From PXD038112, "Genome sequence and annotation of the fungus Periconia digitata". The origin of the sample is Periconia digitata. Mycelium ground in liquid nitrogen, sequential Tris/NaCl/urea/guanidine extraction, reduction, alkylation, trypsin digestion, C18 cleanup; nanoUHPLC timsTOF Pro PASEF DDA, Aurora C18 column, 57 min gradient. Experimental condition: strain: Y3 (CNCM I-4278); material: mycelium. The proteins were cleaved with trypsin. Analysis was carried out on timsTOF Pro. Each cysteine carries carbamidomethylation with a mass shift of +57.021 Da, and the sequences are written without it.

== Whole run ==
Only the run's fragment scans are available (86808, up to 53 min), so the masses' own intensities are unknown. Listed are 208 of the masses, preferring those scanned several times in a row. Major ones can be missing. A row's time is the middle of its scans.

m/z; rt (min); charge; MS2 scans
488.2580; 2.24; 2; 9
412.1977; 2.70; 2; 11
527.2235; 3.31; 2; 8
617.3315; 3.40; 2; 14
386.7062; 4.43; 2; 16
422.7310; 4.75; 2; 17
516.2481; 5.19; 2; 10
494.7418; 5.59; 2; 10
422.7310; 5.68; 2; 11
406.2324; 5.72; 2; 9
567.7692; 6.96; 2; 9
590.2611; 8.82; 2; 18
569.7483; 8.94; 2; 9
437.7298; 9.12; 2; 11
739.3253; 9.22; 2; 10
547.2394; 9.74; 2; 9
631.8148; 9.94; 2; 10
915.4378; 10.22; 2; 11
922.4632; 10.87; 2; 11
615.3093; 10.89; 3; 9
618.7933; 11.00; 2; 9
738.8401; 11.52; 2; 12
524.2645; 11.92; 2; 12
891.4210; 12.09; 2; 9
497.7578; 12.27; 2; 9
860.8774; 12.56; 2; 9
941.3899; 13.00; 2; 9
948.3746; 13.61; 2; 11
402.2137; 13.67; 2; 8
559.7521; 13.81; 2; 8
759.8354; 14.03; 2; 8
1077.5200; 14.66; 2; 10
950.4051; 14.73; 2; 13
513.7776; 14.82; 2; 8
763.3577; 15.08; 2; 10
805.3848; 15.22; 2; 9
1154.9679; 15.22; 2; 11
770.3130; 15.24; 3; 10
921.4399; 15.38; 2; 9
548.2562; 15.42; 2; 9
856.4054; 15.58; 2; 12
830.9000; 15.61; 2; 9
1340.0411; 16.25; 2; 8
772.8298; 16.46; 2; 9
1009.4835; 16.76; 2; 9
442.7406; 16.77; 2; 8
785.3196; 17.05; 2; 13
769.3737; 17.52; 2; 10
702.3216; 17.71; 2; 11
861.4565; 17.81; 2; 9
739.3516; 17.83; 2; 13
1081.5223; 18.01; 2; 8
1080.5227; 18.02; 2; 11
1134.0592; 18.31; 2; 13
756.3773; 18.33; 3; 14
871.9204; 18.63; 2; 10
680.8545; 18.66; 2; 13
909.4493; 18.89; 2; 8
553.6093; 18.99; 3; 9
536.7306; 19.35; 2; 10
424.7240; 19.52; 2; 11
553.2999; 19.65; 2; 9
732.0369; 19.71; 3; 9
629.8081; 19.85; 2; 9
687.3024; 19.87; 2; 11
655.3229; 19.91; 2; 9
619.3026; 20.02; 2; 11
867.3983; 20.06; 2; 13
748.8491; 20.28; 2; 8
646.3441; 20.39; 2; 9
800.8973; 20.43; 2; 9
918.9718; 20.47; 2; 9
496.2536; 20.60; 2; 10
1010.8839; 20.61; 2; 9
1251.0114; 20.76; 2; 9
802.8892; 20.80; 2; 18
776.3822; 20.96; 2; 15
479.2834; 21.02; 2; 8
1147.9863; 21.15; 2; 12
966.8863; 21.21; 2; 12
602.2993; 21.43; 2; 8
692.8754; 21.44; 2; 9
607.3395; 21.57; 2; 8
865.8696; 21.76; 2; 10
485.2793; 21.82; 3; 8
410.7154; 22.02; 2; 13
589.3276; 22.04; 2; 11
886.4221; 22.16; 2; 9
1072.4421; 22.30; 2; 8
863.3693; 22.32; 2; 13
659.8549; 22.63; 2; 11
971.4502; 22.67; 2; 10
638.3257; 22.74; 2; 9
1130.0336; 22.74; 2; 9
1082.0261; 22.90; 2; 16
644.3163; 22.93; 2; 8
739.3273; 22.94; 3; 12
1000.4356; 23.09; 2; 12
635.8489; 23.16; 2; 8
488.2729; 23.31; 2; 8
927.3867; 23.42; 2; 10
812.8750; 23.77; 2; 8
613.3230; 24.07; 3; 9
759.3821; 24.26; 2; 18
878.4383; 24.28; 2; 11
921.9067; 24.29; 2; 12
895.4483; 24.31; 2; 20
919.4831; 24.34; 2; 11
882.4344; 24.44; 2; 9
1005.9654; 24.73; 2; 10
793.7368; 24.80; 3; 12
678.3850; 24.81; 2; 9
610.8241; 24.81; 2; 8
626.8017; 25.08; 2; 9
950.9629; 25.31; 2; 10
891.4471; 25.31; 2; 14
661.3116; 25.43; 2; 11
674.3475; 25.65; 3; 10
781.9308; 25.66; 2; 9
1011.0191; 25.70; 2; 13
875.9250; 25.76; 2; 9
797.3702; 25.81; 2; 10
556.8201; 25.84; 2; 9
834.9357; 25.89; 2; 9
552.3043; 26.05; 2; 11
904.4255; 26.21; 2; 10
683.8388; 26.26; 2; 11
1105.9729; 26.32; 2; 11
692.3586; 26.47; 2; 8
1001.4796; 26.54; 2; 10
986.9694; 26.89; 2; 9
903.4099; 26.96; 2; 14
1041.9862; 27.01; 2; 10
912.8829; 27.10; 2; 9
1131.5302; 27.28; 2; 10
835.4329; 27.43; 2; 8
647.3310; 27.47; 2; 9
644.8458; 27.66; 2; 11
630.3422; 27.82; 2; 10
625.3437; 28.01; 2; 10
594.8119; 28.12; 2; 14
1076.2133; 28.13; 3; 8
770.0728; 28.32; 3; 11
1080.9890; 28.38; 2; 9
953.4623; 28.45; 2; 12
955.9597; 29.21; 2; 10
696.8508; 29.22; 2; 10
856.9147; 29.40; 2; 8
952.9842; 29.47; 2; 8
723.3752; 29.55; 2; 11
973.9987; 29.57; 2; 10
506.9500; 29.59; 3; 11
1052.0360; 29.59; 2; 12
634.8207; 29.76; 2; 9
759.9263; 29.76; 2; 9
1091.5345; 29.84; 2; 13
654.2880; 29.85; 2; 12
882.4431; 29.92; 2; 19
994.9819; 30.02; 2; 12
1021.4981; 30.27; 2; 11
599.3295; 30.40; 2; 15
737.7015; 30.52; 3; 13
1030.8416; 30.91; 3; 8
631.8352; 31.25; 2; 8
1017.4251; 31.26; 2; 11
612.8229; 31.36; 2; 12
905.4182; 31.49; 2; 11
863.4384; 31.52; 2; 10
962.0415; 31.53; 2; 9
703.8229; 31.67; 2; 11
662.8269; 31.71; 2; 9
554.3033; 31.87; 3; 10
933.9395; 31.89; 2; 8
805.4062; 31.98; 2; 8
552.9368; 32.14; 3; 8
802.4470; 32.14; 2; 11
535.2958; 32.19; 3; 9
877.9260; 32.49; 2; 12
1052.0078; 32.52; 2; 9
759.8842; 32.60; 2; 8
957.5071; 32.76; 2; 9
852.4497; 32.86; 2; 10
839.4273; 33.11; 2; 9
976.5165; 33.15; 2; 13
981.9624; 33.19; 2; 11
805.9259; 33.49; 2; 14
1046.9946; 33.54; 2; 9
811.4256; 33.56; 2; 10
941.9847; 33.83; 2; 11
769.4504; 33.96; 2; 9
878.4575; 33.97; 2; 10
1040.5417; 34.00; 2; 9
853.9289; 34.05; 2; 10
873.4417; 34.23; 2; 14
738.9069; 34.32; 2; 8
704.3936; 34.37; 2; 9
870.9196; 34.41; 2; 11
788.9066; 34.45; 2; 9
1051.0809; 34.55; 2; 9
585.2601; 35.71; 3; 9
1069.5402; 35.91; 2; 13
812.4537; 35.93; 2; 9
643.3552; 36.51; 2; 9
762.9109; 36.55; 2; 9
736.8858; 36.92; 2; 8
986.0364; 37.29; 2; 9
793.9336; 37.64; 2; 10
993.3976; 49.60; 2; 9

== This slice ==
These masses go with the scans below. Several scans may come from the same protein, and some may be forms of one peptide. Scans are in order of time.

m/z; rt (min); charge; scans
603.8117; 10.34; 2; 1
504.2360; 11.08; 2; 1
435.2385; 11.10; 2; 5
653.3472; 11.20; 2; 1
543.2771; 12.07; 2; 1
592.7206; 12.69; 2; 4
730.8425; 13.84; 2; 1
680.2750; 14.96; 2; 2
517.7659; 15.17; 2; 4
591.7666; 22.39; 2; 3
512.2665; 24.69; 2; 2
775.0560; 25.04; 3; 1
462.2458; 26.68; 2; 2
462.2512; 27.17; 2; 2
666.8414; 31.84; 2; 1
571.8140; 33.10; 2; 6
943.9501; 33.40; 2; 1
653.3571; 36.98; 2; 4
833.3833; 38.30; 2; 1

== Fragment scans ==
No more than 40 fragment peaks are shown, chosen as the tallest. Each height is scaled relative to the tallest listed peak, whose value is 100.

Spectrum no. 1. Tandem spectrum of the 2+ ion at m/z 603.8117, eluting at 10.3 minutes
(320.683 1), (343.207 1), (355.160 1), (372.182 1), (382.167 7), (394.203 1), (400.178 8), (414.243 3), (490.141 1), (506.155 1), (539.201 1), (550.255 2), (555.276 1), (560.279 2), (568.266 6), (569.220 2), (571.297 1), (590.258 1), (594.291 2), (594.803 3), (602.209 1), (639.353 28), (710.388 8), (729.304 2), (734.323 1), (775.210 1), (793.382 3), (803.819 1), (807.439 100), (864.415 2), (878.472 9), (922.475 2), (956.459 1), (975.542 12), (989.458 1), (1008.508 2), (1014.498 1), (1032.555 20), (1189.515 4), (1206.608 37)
Matched peaks:
ion	m/z
y3	343.207
a5	372.182
b5-H2O	382.167
PAPQ internal	394.203
b5	400.178
y4	414.243
b7-H2O	550.255
b7	568.266
precursor-H2O²⁺	594.803
y6	639.353
y7	710.388
b9	793.382
y8	807.439
b10	864.415
y9	878.472
y10	975.542
b12-H2O	1014.498
y11	1032.555
precursor	1206.608
Best candidate: SSGPAPAPQAPAR, 99%
Protein: PhoD-like phosphatase domain-containing protein (PDIGIT_LOCUS2049, A0A9W4U7C8)

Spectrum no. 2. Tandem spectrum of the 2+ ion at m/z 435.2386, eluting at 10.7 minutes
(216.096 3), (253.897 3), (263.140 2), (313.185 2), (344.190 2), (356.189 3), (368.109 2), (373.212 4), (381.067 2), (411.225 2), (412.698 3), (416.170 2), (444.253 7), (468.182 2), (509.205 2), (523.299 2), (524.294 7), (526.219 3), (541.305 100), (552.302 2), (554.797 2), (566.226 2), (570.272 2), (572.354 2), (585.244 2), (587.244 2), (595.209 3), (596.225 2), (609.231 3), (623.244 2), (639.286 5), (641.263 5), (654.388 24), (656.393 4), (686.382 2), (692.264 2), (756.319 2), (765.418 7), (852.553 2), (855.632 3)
Matched peaks:
ion	m/z
b2	216.096
y3-NH3	356.189
y3	373.212
y4	444.253
y5-H2O	523.299
y5	541.305
y6	654.388
y7-NH3	765.418
Best candidate: SQLPAPTR, 99%
Protein: PhoD-like phosphatase domain-containing protein (PDIGIT_LOCUS2049, A0A9W4U7C8)

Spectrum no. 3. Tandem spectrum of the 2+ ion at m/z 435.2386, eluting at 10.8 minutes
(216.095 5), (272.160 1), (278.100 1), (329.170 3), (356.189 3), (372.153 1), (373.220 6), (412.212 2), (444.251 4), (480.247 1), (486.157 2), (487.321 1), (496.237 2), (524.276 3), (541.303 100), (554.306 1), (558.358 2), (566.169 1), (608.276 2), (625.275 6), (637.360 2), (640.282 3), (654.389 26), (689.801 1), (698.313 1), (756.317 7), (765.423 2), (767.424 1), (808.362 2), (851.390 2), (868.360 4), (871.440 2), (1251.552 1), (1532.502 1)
The same precursor as scan 2 and at about the same time. Shared peaks include scan 2's b2, y3, y4, y5 and y6.
Matched peaks:
ion	m/z
b2	216.095
y3-NH3	356.189
y3	373.220
y4	444.251
y5-NH3	524.276
y5	541.303
y6-NH3	637.360
y6	654.389
y7-NH3	765.423
Best candidate: SQLPAPTR, 99%
Protein: PhoD-like phosphatase domain-containing protein (PDIGIT_LOCUS2049, A0A9W4U7C8)

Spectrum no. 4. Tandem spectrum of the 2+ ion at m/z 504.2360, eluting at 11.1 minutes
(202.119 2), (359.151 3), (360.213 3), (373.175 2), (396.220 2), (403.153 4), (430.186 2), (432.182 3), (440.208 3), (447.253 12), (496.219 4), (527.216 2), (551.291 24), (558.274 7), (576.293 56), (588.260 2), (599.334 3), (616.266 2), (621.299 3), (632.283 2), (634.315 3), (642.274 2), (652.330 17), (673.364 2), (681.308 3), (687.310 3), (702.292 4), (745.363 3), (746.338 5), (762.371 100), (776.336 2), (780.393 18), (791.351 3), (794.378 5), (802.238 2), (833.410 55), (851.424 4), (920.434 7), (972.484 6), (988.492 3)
Matched peaks:
ion	m/z
ESAA internal	359.151
y7-NH3²⁺	373.175
b4	432.182
y5	447.253
y6-H2O	558.274
y6	576.293
y7	762.371
y8	833.410
y9	920.434
Best candidate: SSAWESAAAK, 99%
Protein: PhoD-like phosphatase domain-containing protein (PDIGIT_LOCUS2049, A0A9W4U7C8)

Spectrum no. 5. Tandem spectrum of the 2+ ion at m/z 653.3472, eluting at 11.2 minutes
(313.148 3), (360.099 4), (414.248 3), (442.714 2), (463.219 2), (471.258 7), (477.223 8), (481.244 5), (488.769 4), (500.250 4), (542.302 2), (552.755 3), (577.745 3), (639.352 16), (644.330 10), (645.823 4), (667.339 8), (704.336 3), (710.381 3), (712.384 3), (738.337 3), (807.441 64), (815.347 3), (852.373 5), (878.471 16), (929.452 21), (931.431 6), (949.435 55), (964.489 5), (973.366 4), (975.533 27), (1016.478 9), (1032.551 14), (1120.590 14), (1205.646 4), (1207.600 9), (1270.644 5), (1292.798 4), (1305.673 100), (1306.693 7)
Against scan 1, this peptide measures about 99.07 Da heavier. Recurring here: scan 1's y4, y6, y7, y8, y9, y10 and y11. Moved by the same mass: that scan's b7 to 667.339 (b8 here).
Matched peaks:
ion	m/z
b4-H2O	313.148
y4	414.248
b6-H2O	481.244
y5	542.302
y6	639.352
precursor-H2O²⁺	644.330
b8	667.339
y7	710.381
y8	807.441
y9	878.471
y10	975.533
y11	1032.551
precursor	1305.673
Best candidate: VSSGPAPAPQAPAR, 99%
Protein: PhoD-like phosphatase domain-containing protein (PDIGIT_LOCUS2049, A0A9W4U7C8)

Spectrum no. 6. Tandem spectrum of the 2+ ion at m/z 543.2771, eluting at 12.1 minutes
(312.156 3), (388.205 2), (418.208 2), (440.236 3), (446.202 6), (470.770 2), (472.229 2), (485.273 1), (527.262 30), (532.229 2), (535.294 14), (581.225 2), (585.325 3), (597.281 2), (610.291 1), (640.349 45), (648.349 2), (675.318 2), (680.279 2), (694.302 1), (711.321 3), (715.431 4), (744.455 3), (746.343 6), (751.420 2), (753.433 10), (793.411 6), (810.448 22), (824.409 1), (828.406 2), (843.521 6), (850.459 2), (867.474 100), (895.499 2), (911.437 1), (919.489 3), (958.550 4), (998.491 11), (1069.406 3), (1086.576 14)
Matched peaks:
ion	m/z
a5	418.208
y3	440.236
b5	446.202
y4	527.262
y5	640.349
y6	753.433
y7-NH3	793.411
y7	810.448
y8-NH3	850.459
y8	867.474
b9	911.437
Best candidate: SMGGILSQHR, 99%
Protein: PhoD-like phosphatase domain-containing protein (PDIGIT_LOCUS2049, A0A9W4U7C8)

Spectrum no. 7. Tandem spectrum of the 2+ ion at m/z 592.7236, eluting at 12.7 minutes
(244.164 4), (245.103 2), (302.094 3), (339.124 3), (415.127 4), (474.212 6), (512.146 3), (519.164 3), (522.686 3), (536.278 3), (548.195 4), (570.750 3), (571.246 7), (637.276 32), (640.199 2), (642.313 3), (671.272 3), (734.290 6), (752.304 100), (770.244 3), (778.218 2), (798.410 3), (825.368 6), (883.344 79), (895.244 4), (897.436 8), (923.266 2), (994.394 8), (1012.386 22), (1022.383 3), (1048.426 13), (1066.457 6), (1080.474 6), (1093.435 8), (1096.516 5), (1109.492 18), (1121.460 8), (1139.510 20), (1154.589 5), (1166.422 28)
Matched peaks:
ion	m/z
y2	244.164
b3	302.094
b4-H2O	415.127
y4	474.212
y5	637.276
y6-H2O	734.290
y6	752.304
y7	883.344
b8-H2O	923.266
y8	1012.386
Best candidate: GDEMDYDDPK, 99%
Protein: PhoD-like phosphatase domain-containing protein (PDIGIT_LOCUS2049, A0A9W4U7C8)

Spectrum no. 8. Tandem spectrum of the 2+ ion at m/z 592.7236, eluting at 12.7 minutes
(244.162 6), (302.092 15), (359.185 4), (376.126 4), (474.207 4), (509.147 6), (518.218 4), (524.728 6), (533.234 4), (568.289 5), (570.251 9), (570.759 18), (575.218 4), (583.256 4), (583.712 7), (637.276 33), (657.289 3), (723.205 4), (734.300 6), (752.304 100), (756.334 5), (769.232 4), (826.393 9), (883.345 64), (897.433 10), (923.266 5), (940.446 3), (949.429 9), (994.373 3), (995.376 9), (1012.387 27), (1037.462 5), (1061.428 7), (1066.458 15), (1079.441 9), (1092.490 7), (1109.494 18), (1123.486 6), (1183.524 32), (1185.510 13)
Same precursor as scan 7 and at about the same time. Shared peaks include that scan's b3, y2, y5, y6, y7 and y8.
Matched peaks:
ion	m/z
y2	244.162
b3	302.092
y3	359.185
DYDD internal	509.147
precursor-H2O²⁺	583.712
y5	637.276
y6-H2O	734.300
y6	752.304
y7	883.345
b8-H2O	923.266
y8-H2O	994.373
y8	1012.387
Best candidate: GDEMDYDDPK, 99%
Protein: PhoD-like phosphatase domain-containing protein (PDIGIT_LOCUS2049, A0A9W4U7C8)

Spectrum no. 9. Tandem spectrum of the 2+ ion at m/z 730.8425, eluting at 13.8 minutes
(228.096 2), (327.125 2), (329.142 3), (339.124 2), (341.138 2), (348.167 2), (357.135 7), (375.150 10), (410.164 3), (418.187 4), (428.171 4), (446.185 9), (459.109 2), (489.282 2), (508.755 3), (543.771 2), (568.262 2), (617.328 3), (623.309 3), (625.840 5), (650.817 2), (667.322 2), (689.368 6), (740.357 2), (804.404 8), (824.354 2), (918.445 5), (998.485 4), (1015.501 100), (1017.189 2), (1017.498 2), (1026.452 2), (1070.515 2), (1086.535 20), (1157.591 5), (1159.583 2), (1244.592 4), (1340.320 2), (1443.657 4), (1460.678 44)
Matched peaks:
ion	m/z
PND internal	327.125
b4-H2O	357.135
b4	375.150
a5	418.187
b5-H2O	428.171
b5	446.185
y10²⁺	543.771
y7	804.404
y8	918.445
y9	1015.501
y10	1086.535
y12	1244.592
precursor	1460.678
Best candidate: ESSAAPNDSLNVEK, 90%
Protein: PhoD-like phosphatase domain-containing protein (PDIGIT_LOCUS2049, A0A9W4U7C8)

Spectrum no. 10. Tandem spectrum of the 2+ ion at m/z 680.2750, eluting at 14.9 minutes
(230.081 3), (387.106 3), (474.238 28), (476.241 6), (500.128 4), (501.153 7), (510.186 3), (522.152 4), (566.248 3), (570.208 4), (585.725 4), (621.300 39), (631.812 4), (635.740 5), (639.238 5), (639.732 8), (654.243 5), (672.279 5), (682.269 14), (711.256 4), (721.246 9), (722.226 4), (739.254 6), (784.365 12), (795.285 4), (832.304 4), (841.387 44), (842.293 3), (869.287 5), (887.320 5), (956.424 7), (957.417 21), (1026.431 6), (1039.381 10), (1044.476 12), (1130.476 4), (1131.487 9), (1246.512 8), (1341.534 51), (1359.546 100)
Matched peaks:
ion	m/z
b2	230.081
b4-NH3	387.106
y5	474.238
b5-H2O	501.153
y6	621.300
a7	711.256
b7-H2O	721.246
b7-NH3	722.226
b7	739.254
y7	784.365
y8	841.387
b8-NH3	869.287
y9	956.424
y10-NH3	1026.431
b10-H2O	1039.381
y11	1130.476
precursor	1359.546
Best candidate: NDSSDGYFGNAGR, 99%
Protein: PhoD-like phosphatase domain-containing protein (PDIGIT_LOCUS2049, A0A9W4U7C8)

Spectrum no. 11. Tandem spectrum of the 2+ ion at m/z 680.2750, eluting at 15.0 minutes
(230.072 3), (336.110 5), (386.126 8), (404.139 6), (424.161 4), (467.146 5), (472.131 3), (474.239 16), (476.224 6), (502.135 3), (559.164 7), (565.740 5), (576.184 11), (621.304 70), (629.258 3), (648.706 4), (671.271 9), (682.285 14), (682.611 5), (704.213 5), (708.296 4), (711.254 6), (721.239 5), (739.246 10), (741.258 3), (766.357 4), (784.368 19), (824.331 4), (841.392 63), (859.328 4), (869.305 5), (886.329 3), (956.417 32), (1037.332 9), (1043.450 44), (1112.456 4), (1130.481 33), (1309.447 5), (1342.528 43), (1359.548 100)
The same precursor as scan 10 and at about the same time. Recurring here: that scan's b7, y5, y6, y7, y8, y9 and y11.
Matched peaks:
ion	m/z
b2	230.072
b4-H2O	386.126
b4	404.139
y5	474.239
b5-NH3	502.135
b6-NH3	559.164
y11²⁺	565.740
b6	576.184
y6	621.304
precursor-H2O²⁺	671.271
a7	711.254
b7-H2O	721.239
b7	739.246
y7	784.368
y8	841.392
y9	956.417
y10	1043.450
y11-H2O	1112.456
y11	1130.481
precursor	1359.548
Best candidate: NDSSDGYFGNAGR, 99%
Protein: PhoD-like phosphatase domain-containing protein (PDIGIT_LOCUS2049, A0A9W4U7C8)

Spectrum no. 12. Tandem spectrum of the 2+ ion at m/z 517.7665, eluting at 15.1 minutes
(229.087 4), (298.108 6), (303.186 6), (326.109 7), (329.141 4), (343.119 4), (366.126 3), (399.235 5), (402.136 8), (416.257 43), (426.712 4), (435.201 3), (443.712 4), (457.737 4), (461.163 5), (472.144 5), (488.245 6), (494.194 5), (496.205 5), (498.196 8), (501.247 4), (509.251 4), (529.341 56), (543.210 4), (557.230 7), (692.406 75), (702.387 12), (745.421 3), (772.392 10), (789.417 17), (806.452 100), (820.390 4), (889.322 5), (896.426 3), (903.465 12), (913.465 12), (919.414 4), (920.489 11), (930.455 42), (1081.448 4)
Matched peaks:
ion	m/z
b3-NH3	326.109
y3-NH3	399.235
y3	416.257
precursor-NH3²⁺	509.251
y4	529.341
y5	692.406
y6-NH3	789.417
y6	806.452
y7-NH3	903.465
y7	920.489
Best candidate: NNNYLLQR, 99%
Protein: PhoD-like phosphatase domain-containing protein (PDIGIT_LOCUS2049, A0A9W4U7C8)

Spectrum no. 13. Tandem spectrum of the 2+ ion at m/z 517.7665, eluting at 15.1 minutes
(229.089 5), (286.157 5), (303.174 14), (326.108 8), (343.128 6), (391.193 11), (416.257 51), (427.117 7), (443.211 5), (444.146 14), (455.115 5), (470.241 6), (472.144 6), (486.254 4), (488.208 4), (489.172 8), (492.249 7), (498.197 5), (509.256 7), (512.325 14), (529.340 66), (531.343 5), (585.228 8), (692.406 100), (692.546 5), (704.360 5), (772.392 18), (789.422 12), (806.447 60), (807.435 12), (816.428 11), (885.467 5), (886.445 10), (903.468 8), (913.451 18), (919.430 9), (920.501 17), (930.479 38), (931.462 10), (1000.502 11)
The same precursor as scan 12 and at about the same time. Recurring here: that scan's y3, y4, y5, y6 and y7.
Matched peaks:
ion	m/z
b2	229.089
y2	303.174
b3-NH3	326.108
b3	343.128
NYL internal	391.193
y3	416.257
b4-NH3	489.172
precursor-NH3²⁺	509.256
y4-NH3	512.325
y4	529.340
y5	692.406
y6-NH3	789.422
y6	806.447
y7-NH3	903.468
y7	920.501
Best candidate: NNNYLLQR, 99%
Protein: PhoD-like phosphatase domain-containing protein (PDIGIT_LOCUS2049, A0A9W4U7C8)

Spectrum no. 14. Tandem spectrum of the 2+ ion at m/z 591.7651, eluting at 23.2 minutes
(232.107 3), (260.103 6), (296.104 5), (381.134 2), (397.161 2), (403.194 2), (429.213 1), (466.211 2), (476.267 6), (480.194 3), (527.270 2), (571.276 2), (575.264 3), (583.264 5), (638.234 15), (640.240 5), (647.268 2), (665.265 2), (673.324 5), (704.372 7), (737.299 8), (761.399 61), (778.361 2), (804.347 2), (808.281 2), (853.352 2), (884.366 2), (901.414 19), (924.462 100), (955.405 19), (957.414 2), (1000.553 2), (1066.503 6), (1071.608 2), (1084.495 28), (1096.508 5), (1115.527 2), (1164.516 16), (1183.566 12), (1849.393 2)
Matched peaks:
ion	m/z
b4-NH3	429.213
precursor-NH3²⁺	583.264
y5	638.234
y6	737.299
y7	884.366
y8	955.405
Best candidate: QVAFVGMDCR, 85%; alternatively something unlisted, 15%
Protein: PhoD-like phosphatase domain-containing protein (PDIGIT_LOCUS2049, A0A9W4U7C8)
Probable second peptide in the scan: VCYGIDDTLK, 2+, precursor 592.28. Ions: b4 480.194, y7 761.399, y8 924.462, y9 1084.495

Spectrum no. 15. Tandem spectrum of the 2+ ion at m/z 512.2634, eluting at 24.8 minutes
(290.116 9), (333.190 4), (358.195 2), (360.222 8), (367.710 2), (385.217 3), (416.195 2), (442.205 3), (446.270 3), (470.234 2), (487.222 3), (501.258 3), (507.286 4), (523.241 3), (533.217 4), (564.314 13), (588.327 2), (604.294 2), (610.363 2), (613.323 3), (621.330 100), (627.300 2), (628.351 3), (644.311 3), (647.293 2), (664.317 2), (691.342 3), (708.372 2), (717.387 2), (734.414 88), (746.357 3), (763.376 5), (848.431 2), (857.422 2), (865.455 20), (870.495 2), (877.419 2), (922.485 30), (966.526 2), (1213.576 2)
Matched peaks:
ion	m/z
b3	290.116
y3	360.222
y7²⁺	367.710
b5-H2O	442.205
y4	507.286
y5	564.314
y6-NH3	604.294
y6	621.330
b7	664.317
y7-NH3	717.387
y7	734.414
b8	763.376
y8-NH3	848.431
y8	865.455
b9	877.419
y9	922.485
Best candidate: TGMLGGFVNK, 99%
Protein: PhoD-like phosphatase domain-containing protein (PDIGIT_LOCUS2049, A0A9W4U7C8)

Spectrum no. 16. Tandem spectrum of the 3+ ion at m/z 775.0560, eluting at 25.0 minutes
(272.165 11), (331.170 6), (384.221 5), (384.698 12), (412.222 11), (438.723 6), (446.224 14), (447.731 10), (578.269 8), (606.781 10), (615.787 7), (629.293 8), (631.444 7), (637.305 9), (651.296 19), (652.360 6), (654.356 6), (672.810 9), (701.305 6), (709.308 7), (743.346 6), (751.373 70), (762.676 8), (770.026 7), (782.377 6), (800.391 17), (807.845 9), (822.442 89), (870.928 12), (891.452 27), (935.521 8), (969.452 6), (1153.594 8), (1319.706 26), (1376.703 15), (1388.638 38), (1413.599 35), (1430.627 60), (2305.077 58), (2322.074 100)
Matched peaks:
ion	m/z
y2	272.165
b9²⁺	438.723
b13-NH3²⁺	578.269
b14²⁺	637.305
y6	654.356
b16²⁺	751.373
y8	822.442
b19²⁺	870.928
y9	935.521
y13	1319.706
y14	1376.703
b15	1388.638
Best candidate: QSQHVPGAAAGPATDLPAAPDVPR, 90%
Protein: PhoD-like phosphatase domain-containing protein (PDIGIT_LOCUS2049, A0A9W4U7C8)

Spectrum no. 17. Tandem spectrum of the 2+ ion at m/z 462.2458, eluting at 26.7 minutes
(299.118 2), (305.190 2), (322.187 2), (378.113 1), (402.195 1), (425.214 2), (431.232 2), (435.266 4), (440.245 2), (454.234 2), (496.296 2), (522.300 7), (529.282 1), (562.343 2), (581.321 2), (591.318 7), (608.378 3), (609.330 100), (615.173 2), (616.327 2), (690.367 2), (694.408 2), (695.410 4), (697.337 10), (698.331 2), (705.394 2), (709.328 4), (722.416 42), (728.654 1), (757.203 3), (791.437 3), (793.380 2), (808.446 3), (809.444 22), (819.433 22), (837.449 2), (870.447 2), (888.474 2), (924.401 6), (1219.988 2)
Matched peaks:
ion	m/z
y2	322.187
b4	402.195
y3	435.266
y4	522.300
y5-H2O	591.318
y5	609.330
y6-NH3	705.394
y6	722.416
y7-H2O	791.437
y7	809.444
Best candidate: NSISSLFR, 99%
Protein: PhoD-like phosphatase domain-containing protein (PDIGIT_LOCUS2049, A0A9W4U7C8)

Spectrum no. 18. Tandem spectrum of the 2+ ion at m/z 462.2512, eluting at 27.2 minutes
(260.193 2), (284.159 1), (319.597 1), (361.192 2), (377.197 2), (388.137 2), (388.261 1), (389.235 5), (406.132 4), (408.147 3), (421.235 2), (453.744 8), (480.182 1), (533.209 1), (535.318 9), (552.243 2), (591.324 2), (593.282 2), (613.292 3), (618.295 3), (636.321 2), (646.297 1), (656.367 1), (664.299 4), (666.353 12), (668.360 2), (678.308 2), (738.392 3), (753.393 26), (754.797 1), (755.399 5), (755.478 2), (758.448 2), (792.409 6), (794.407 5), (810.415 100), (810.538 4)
Matched peaks:
ion	m/z
y2	260.193
y7²⁺	377.197
y4	388.261
precursor-NH3²⁺	453.744
y5	535.318
b6	593.282
b7-H2O	646.297
b7	664.299
y6	666.353
y7	753.393
y8-H2O	792.409
y8	810.415
Best candidate: IGSMFGALK, 99%
Protein: PhoD-like phosphatase domain-containing protein (PDIGIT_LOCUS2049, A0A9W4U7C8)

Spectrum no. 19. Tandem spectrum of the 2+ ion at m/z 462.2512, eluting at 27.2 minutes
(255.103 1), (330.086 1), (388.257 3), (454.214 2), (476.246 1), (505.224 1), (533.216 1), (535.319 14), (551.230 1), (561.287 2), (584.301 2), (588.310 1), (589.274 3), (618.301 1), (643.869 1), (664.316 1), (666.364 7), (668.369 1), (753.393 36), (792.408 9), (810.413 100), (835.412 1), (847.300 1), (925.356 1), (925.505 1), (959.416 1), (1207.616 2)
Same precursor as scan 18 and at about the same time. The peaks in common include that scan's y4, y5, y6, y7 and y8.
Matched peaks:
ion	m/z
y4	388.257
y5	535.319
b7	664.316
y6	666.364
y7	753.393
y8-H2O	792.408
y8	810.413
Best candidate: IGSMFGALK, 99%
Protein: PhoD-like phosphatase domain-containing protein (PDIGIT_LOCUS2049, A0A9W4U7C8)

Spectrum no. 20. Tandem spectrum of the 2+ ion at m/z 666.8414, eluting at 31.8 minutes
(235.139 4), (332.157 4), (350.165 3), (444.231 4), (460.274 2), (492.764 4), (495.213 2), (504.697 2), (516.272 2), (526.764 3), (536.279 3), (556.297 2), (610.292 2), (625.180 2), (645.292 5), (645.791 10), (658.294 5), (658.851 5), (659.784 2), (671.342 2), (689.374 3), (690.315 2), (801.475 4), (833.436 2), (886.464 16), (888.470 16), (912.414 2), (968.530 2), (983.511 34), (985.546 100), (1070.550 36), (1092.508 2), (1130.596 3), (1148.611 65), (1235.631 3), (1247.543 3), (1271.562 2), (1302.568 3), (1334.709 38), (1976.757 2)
Matched peaks:
ion	m/z
b3-H2O	332.157
b3	350.165
y3-H2O	444.231
y9-H2O²⁺	526.764
y7	886.464
y8	983.511
y9	1070.550
Best candidate: YVSPPVLDEWK, 65%; alternatively something unlisted, 35%
Protein: PhoD-like phosphatase domain-containing protein (PDIGIT_LOCUS2049, A0A9W4U7C8), if the peptide is right

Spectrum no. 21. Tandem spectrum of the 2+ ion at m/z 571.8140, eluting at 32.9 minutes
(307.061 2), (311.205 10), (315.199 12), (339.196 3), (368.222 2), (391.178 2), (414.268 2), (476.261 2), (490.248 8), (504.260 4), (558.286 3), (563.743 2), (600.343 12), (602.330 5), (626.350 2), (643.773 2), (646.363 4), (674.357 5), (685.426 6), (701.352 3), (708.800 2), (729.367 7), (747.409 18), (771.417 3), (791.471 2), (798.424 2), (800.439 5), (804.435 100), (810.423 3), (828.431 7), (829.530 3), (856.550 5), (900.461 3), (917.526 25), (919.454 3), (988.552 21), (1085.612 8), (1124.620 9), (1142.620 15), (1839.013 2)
Matched peaks:
ion	m/z
a4	311.205
y3	315.199
b4	339.196
y4	414.268
y5	600.343
b7	729.367
y6	747.409
a8	800.439
y7	804.435
b8-H2O	810.423
b8	828.431
y8	917.526
y9	988.552
y10	1085.612
precursor	1142.620
Best candidate: GPAIGFWVPAK, 99%
Protein: PhoD-like phosphatase domain-containing protein (PDIGIT_LOCUS2049, A0A9W4U7C8)

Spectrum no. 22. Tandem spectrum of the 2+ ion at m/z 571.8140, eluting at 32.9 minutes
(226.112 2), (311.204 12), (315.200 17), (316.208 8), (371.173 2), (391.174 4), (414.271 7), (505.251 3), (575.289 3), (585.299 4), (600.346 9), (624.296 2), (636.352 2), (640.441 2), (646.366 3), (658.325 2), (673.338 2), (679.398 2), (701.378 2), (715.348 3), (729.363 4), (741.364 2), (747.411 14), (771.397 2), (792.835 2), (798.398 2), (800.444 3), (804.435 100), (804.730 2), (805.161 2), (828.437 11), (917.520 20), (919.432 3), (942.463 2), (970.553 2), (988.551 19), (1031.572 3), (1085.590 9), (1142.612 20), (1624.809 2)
The same precursor as scan 21 and at about the same time. The peaks in common include scan 21's y3, y4, y5, y6, y7, y8, y9 and y10.
Matched peaks:
ion	m/z
y3	315.200
GFW internal	391.174
y4	414.271
y5	600.346
b7	729.363
y6	747.411
a8	800.444
y7	804.435
b8	828.437
y8	917.520
y9	988.551
y10	1085.590
Best candidate: GPAIGFWVPAK, 99%
Protein: PhoD-like phosphatase domain-containing protein (PDIGIT_LOCUS2049, A0A9W4U7C8)

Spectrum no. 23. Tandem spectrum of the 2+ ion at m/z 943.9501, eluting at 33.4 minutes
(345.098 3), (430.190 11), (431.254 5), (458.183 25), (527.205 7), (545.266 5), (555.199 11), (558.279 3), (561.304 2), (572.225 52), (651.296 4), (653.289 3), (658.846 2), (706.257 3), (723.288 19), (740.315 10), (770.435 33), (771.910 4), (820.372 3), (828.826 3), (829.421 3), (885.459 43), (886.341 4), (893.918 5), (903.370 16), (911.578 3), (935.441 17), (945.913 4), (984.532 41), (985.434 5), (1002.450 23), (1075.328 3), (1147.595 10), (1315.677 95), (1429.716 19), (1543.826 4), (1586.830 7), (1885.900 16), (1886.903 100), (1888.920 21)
Matched peaks:
ion	m/z
b3	345.098
a4	430.190
y4	431.254
b4	458.183
b5-NH3	555.199
b5	572.225
b7-NH3	723.288
b7	740.315
y7	770.435
y14²⁺	771.910
y8	885.459
b8-NH3	886.341
b8	903.370
precursor-NH3²⁺	935.441
y9	984.532
b9-NH3	985.434
b9	1002.450
y10	1147.595
y12	1315.677
y13	1429.716
precursor	1886.903
Best candidate: DDNLNPAYVDPLEGQVK, 99%
Protein: PhoD-like phosphatase domain-containing protein (PDIGIT_LOCUS2049, A0A9W4U7C8)

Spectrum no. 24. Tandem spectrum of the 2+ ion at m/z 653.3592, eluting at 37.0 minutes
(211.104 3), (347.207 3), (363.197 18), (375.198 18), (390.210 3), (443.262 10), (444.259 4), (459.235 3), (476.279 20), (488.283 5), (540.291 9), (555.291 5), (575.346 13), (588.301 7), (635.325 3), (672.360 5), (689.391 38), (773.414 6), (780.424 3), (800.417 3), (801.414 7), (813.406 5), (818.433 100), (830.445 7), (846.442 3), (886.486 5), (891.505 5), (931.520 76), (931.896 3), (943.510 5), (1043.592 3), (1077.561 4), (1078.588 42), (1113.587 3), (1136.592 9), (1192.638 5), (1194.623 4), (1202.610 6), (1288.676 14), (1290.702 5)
Matched peaks:
ion	m/z
b2-NH3	211.104
a3	347.207
y3	363.197
b3	375.198
y4	476.279
b4	488.283
y5	575.346
y10-NH3²⁺	588.301
y6-NH3	672.360
y6	689.391
y7-H2O	800.417
y7-NH3	801.414
b7-NH3	813.406
y7	818.433
b7	830.445
y8	931.520
b8	943.510
y9	1078.588
b10-H2O	1113.587
y10	1192.638
Best candidate: LNFLENVLTSR, 99%
Protein: PhoD-like phosphatase domain-containing protein (PDIGIT_LOCUS2049, A0A9W4U7C8)

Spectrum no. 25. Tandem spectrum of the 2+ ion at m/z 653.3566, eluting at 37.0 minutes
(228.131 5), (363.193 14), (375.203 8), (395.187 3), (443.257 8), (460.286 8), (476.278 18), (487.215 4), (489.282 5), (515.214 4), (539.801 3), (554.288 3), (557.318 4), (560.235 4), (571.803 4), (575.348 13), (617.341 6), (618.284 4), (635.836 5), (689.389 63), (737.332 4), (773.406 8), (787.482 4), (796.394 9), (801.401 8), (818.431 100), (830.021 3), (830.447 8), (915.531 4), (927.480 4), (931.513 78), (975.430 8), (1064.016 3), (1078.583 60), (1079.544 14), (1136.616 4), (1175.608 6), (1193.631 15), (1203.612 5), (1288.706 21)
The same precursor as scan 24 and at about the same time. Shared peaks include scan 24's b7, y3, y4, y5, y6, y7, y8 and y9.
Matched peaks:
ion	m/z
b2	228.131
y3	363.193
b3	375.203
y4	476.278
y9²⁺	539.801
y5	575.348
b5	617.341
y6	689.389
y7-NH3	801.401
y7	818.431
b7	830.447
y8	931.513
y9	1078.583
y10-NH3	1175.608
Best candidate: LNFLENVLTSR, 99%
Protein: PhoD-like phosphatase domain-containing protein (PDIGIT_LOCUS2049, A0A9W4U7C8)

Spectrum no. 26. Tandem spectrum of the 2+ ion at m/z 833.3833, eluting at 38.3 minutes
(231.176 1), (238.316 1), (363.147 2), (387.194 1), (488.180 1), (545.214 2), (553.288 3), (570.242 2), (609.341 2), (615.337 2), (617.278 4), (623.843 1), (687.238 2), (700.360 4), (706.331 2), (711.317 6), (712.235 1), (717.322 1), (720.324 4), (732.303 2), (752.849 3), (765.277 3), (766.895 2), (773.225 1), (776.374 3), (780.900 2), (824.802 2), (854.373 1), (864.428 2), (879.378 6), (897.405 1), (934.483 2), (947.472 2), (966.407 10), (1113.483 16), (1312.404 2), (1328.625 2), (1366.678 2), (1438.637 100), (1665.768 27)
Matched peaks:
ion	m/z
y3	387.194
b5	553.288
y5	617.278
b6	700.360
y12-NH3²⁺	711.317
y6	732.303
y13²⁺	776.374
y7	879.378
b8	934.483
y8	966.407
y9	1113.483
y12	1438.637
precursor	1665.768
Best candidate: NLPDIFSFDTEPDR, 99%
Protein: PhoD-like phosphatase domain-containing protein (PDIGIT_LOCUS2049, A0A9W4U7C8)

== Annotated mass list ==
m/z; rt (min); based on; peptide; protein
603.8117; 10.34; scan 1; SSGPAPAPQAPAR; PhoD-like phosphatase domain-containing protein (A0A9W4U7C8)
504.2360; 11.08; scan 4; SSAWESAAAK; PhoD-like phosphatase domain-containing protein (A0A9W4U7C8)
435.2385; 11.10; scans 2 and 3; SQLPAPTR; PhoD-like phosphatase domain-containing protein (A0A9W4U7C8)
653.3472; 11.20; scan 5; VSSGPAPAPQAPAR; PhoD-like phosphatase domain-containing protein (A0A9W4U7C8)
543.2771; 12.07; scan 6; SMGGILSQHR; PhoD-like phosphatase domain-containing protein (A0A9W4U7C8)
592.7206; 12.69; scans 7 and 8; GDEMDYDDPK; PhoD-like phosphatase domain-containing protein (A0A9W4U7C8)
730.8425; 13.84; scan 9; ESSAAPNDSLNVEK; PhoD-like phosphatase domain-containing protein (A0A9W4U7C8)
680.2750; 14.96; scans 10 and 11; NDSSDGYFGNAGR; PhoD-like phosphatase domain-containing protein (A0A9W4U7C8)
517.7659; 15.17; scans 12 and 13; NNNYLLQR; PhoD-like phosphatase domain-containing protein (A0A9W4U7C8)
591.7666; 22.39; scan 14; QVAFVGMDCR; PhoD-like phosphatase domain-containing protein (A0A9W4U7C8)
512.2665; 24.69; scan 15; TGMLGGFVNK; PhoD-like phosphatase domain-containing protein (A0A9W4U7C8)
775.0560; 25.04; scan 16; QSQHVPGAAAGPATDLPAAPDVPR; PhoD-like phosphatase domain-containing protein (A0A9W4U7C8)
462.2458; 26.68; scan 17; NSISSLFR; PhoD-like phosphatase domain-containing protein (A0A9W4U7C8)
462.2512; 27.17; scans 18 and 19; IGSMFGALK; PhoD-like phosphatase domain-containing protein (A0A9W4U7C8)
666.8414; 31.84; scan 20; YVSPPVLDEWK (uncertain); PhoD-like phosphatase domain-containing protein (A0A9W4U7C8), if the peptide is right
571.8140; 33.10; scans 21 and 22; GPAIGFWVPAK; PhoD-like phosphatase domain-containing protein (A0A9W4U7C8)
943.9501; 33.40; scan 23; DDNLNPAYVDPLEGQVK; PhoD-like phosphatase domain-containing protein (A0A9W4U7C8)
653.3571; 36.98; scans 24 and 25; LNFLENVLTSR; PhoD-like phosphatase domain-containing protein (A0A9W4U7C8)
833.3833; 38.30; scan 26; NLPDIFSFDTEPDR; PhoD-like phosphatase domain-containing protein (A0A9W4U7C8)

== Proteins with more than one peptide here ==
- Scans 1, 2, 3, 4, 5, 6, 7, 8, 9, 10, 11, 12, 13, 14, 15, 16, 17, 18, 19, 21, 22, 23, 24, 25 and 26: 18 peptides of PhoD-like phosphatase domain-containing protein (PDIGIT_LOCUS2049, A0A9W4U7C8). These scans cover residues 79-102, 238-251, 398-411, 474-487, 633-649, 744-754, 949-958, 1004-1014, 1026-1035, 1161-1168, 1256-1263, 1369-1377, 1479-1488, 1526-1543, 1548-1557 and 1604-1616 of its 1669 residues. Scan 20 may belong here too.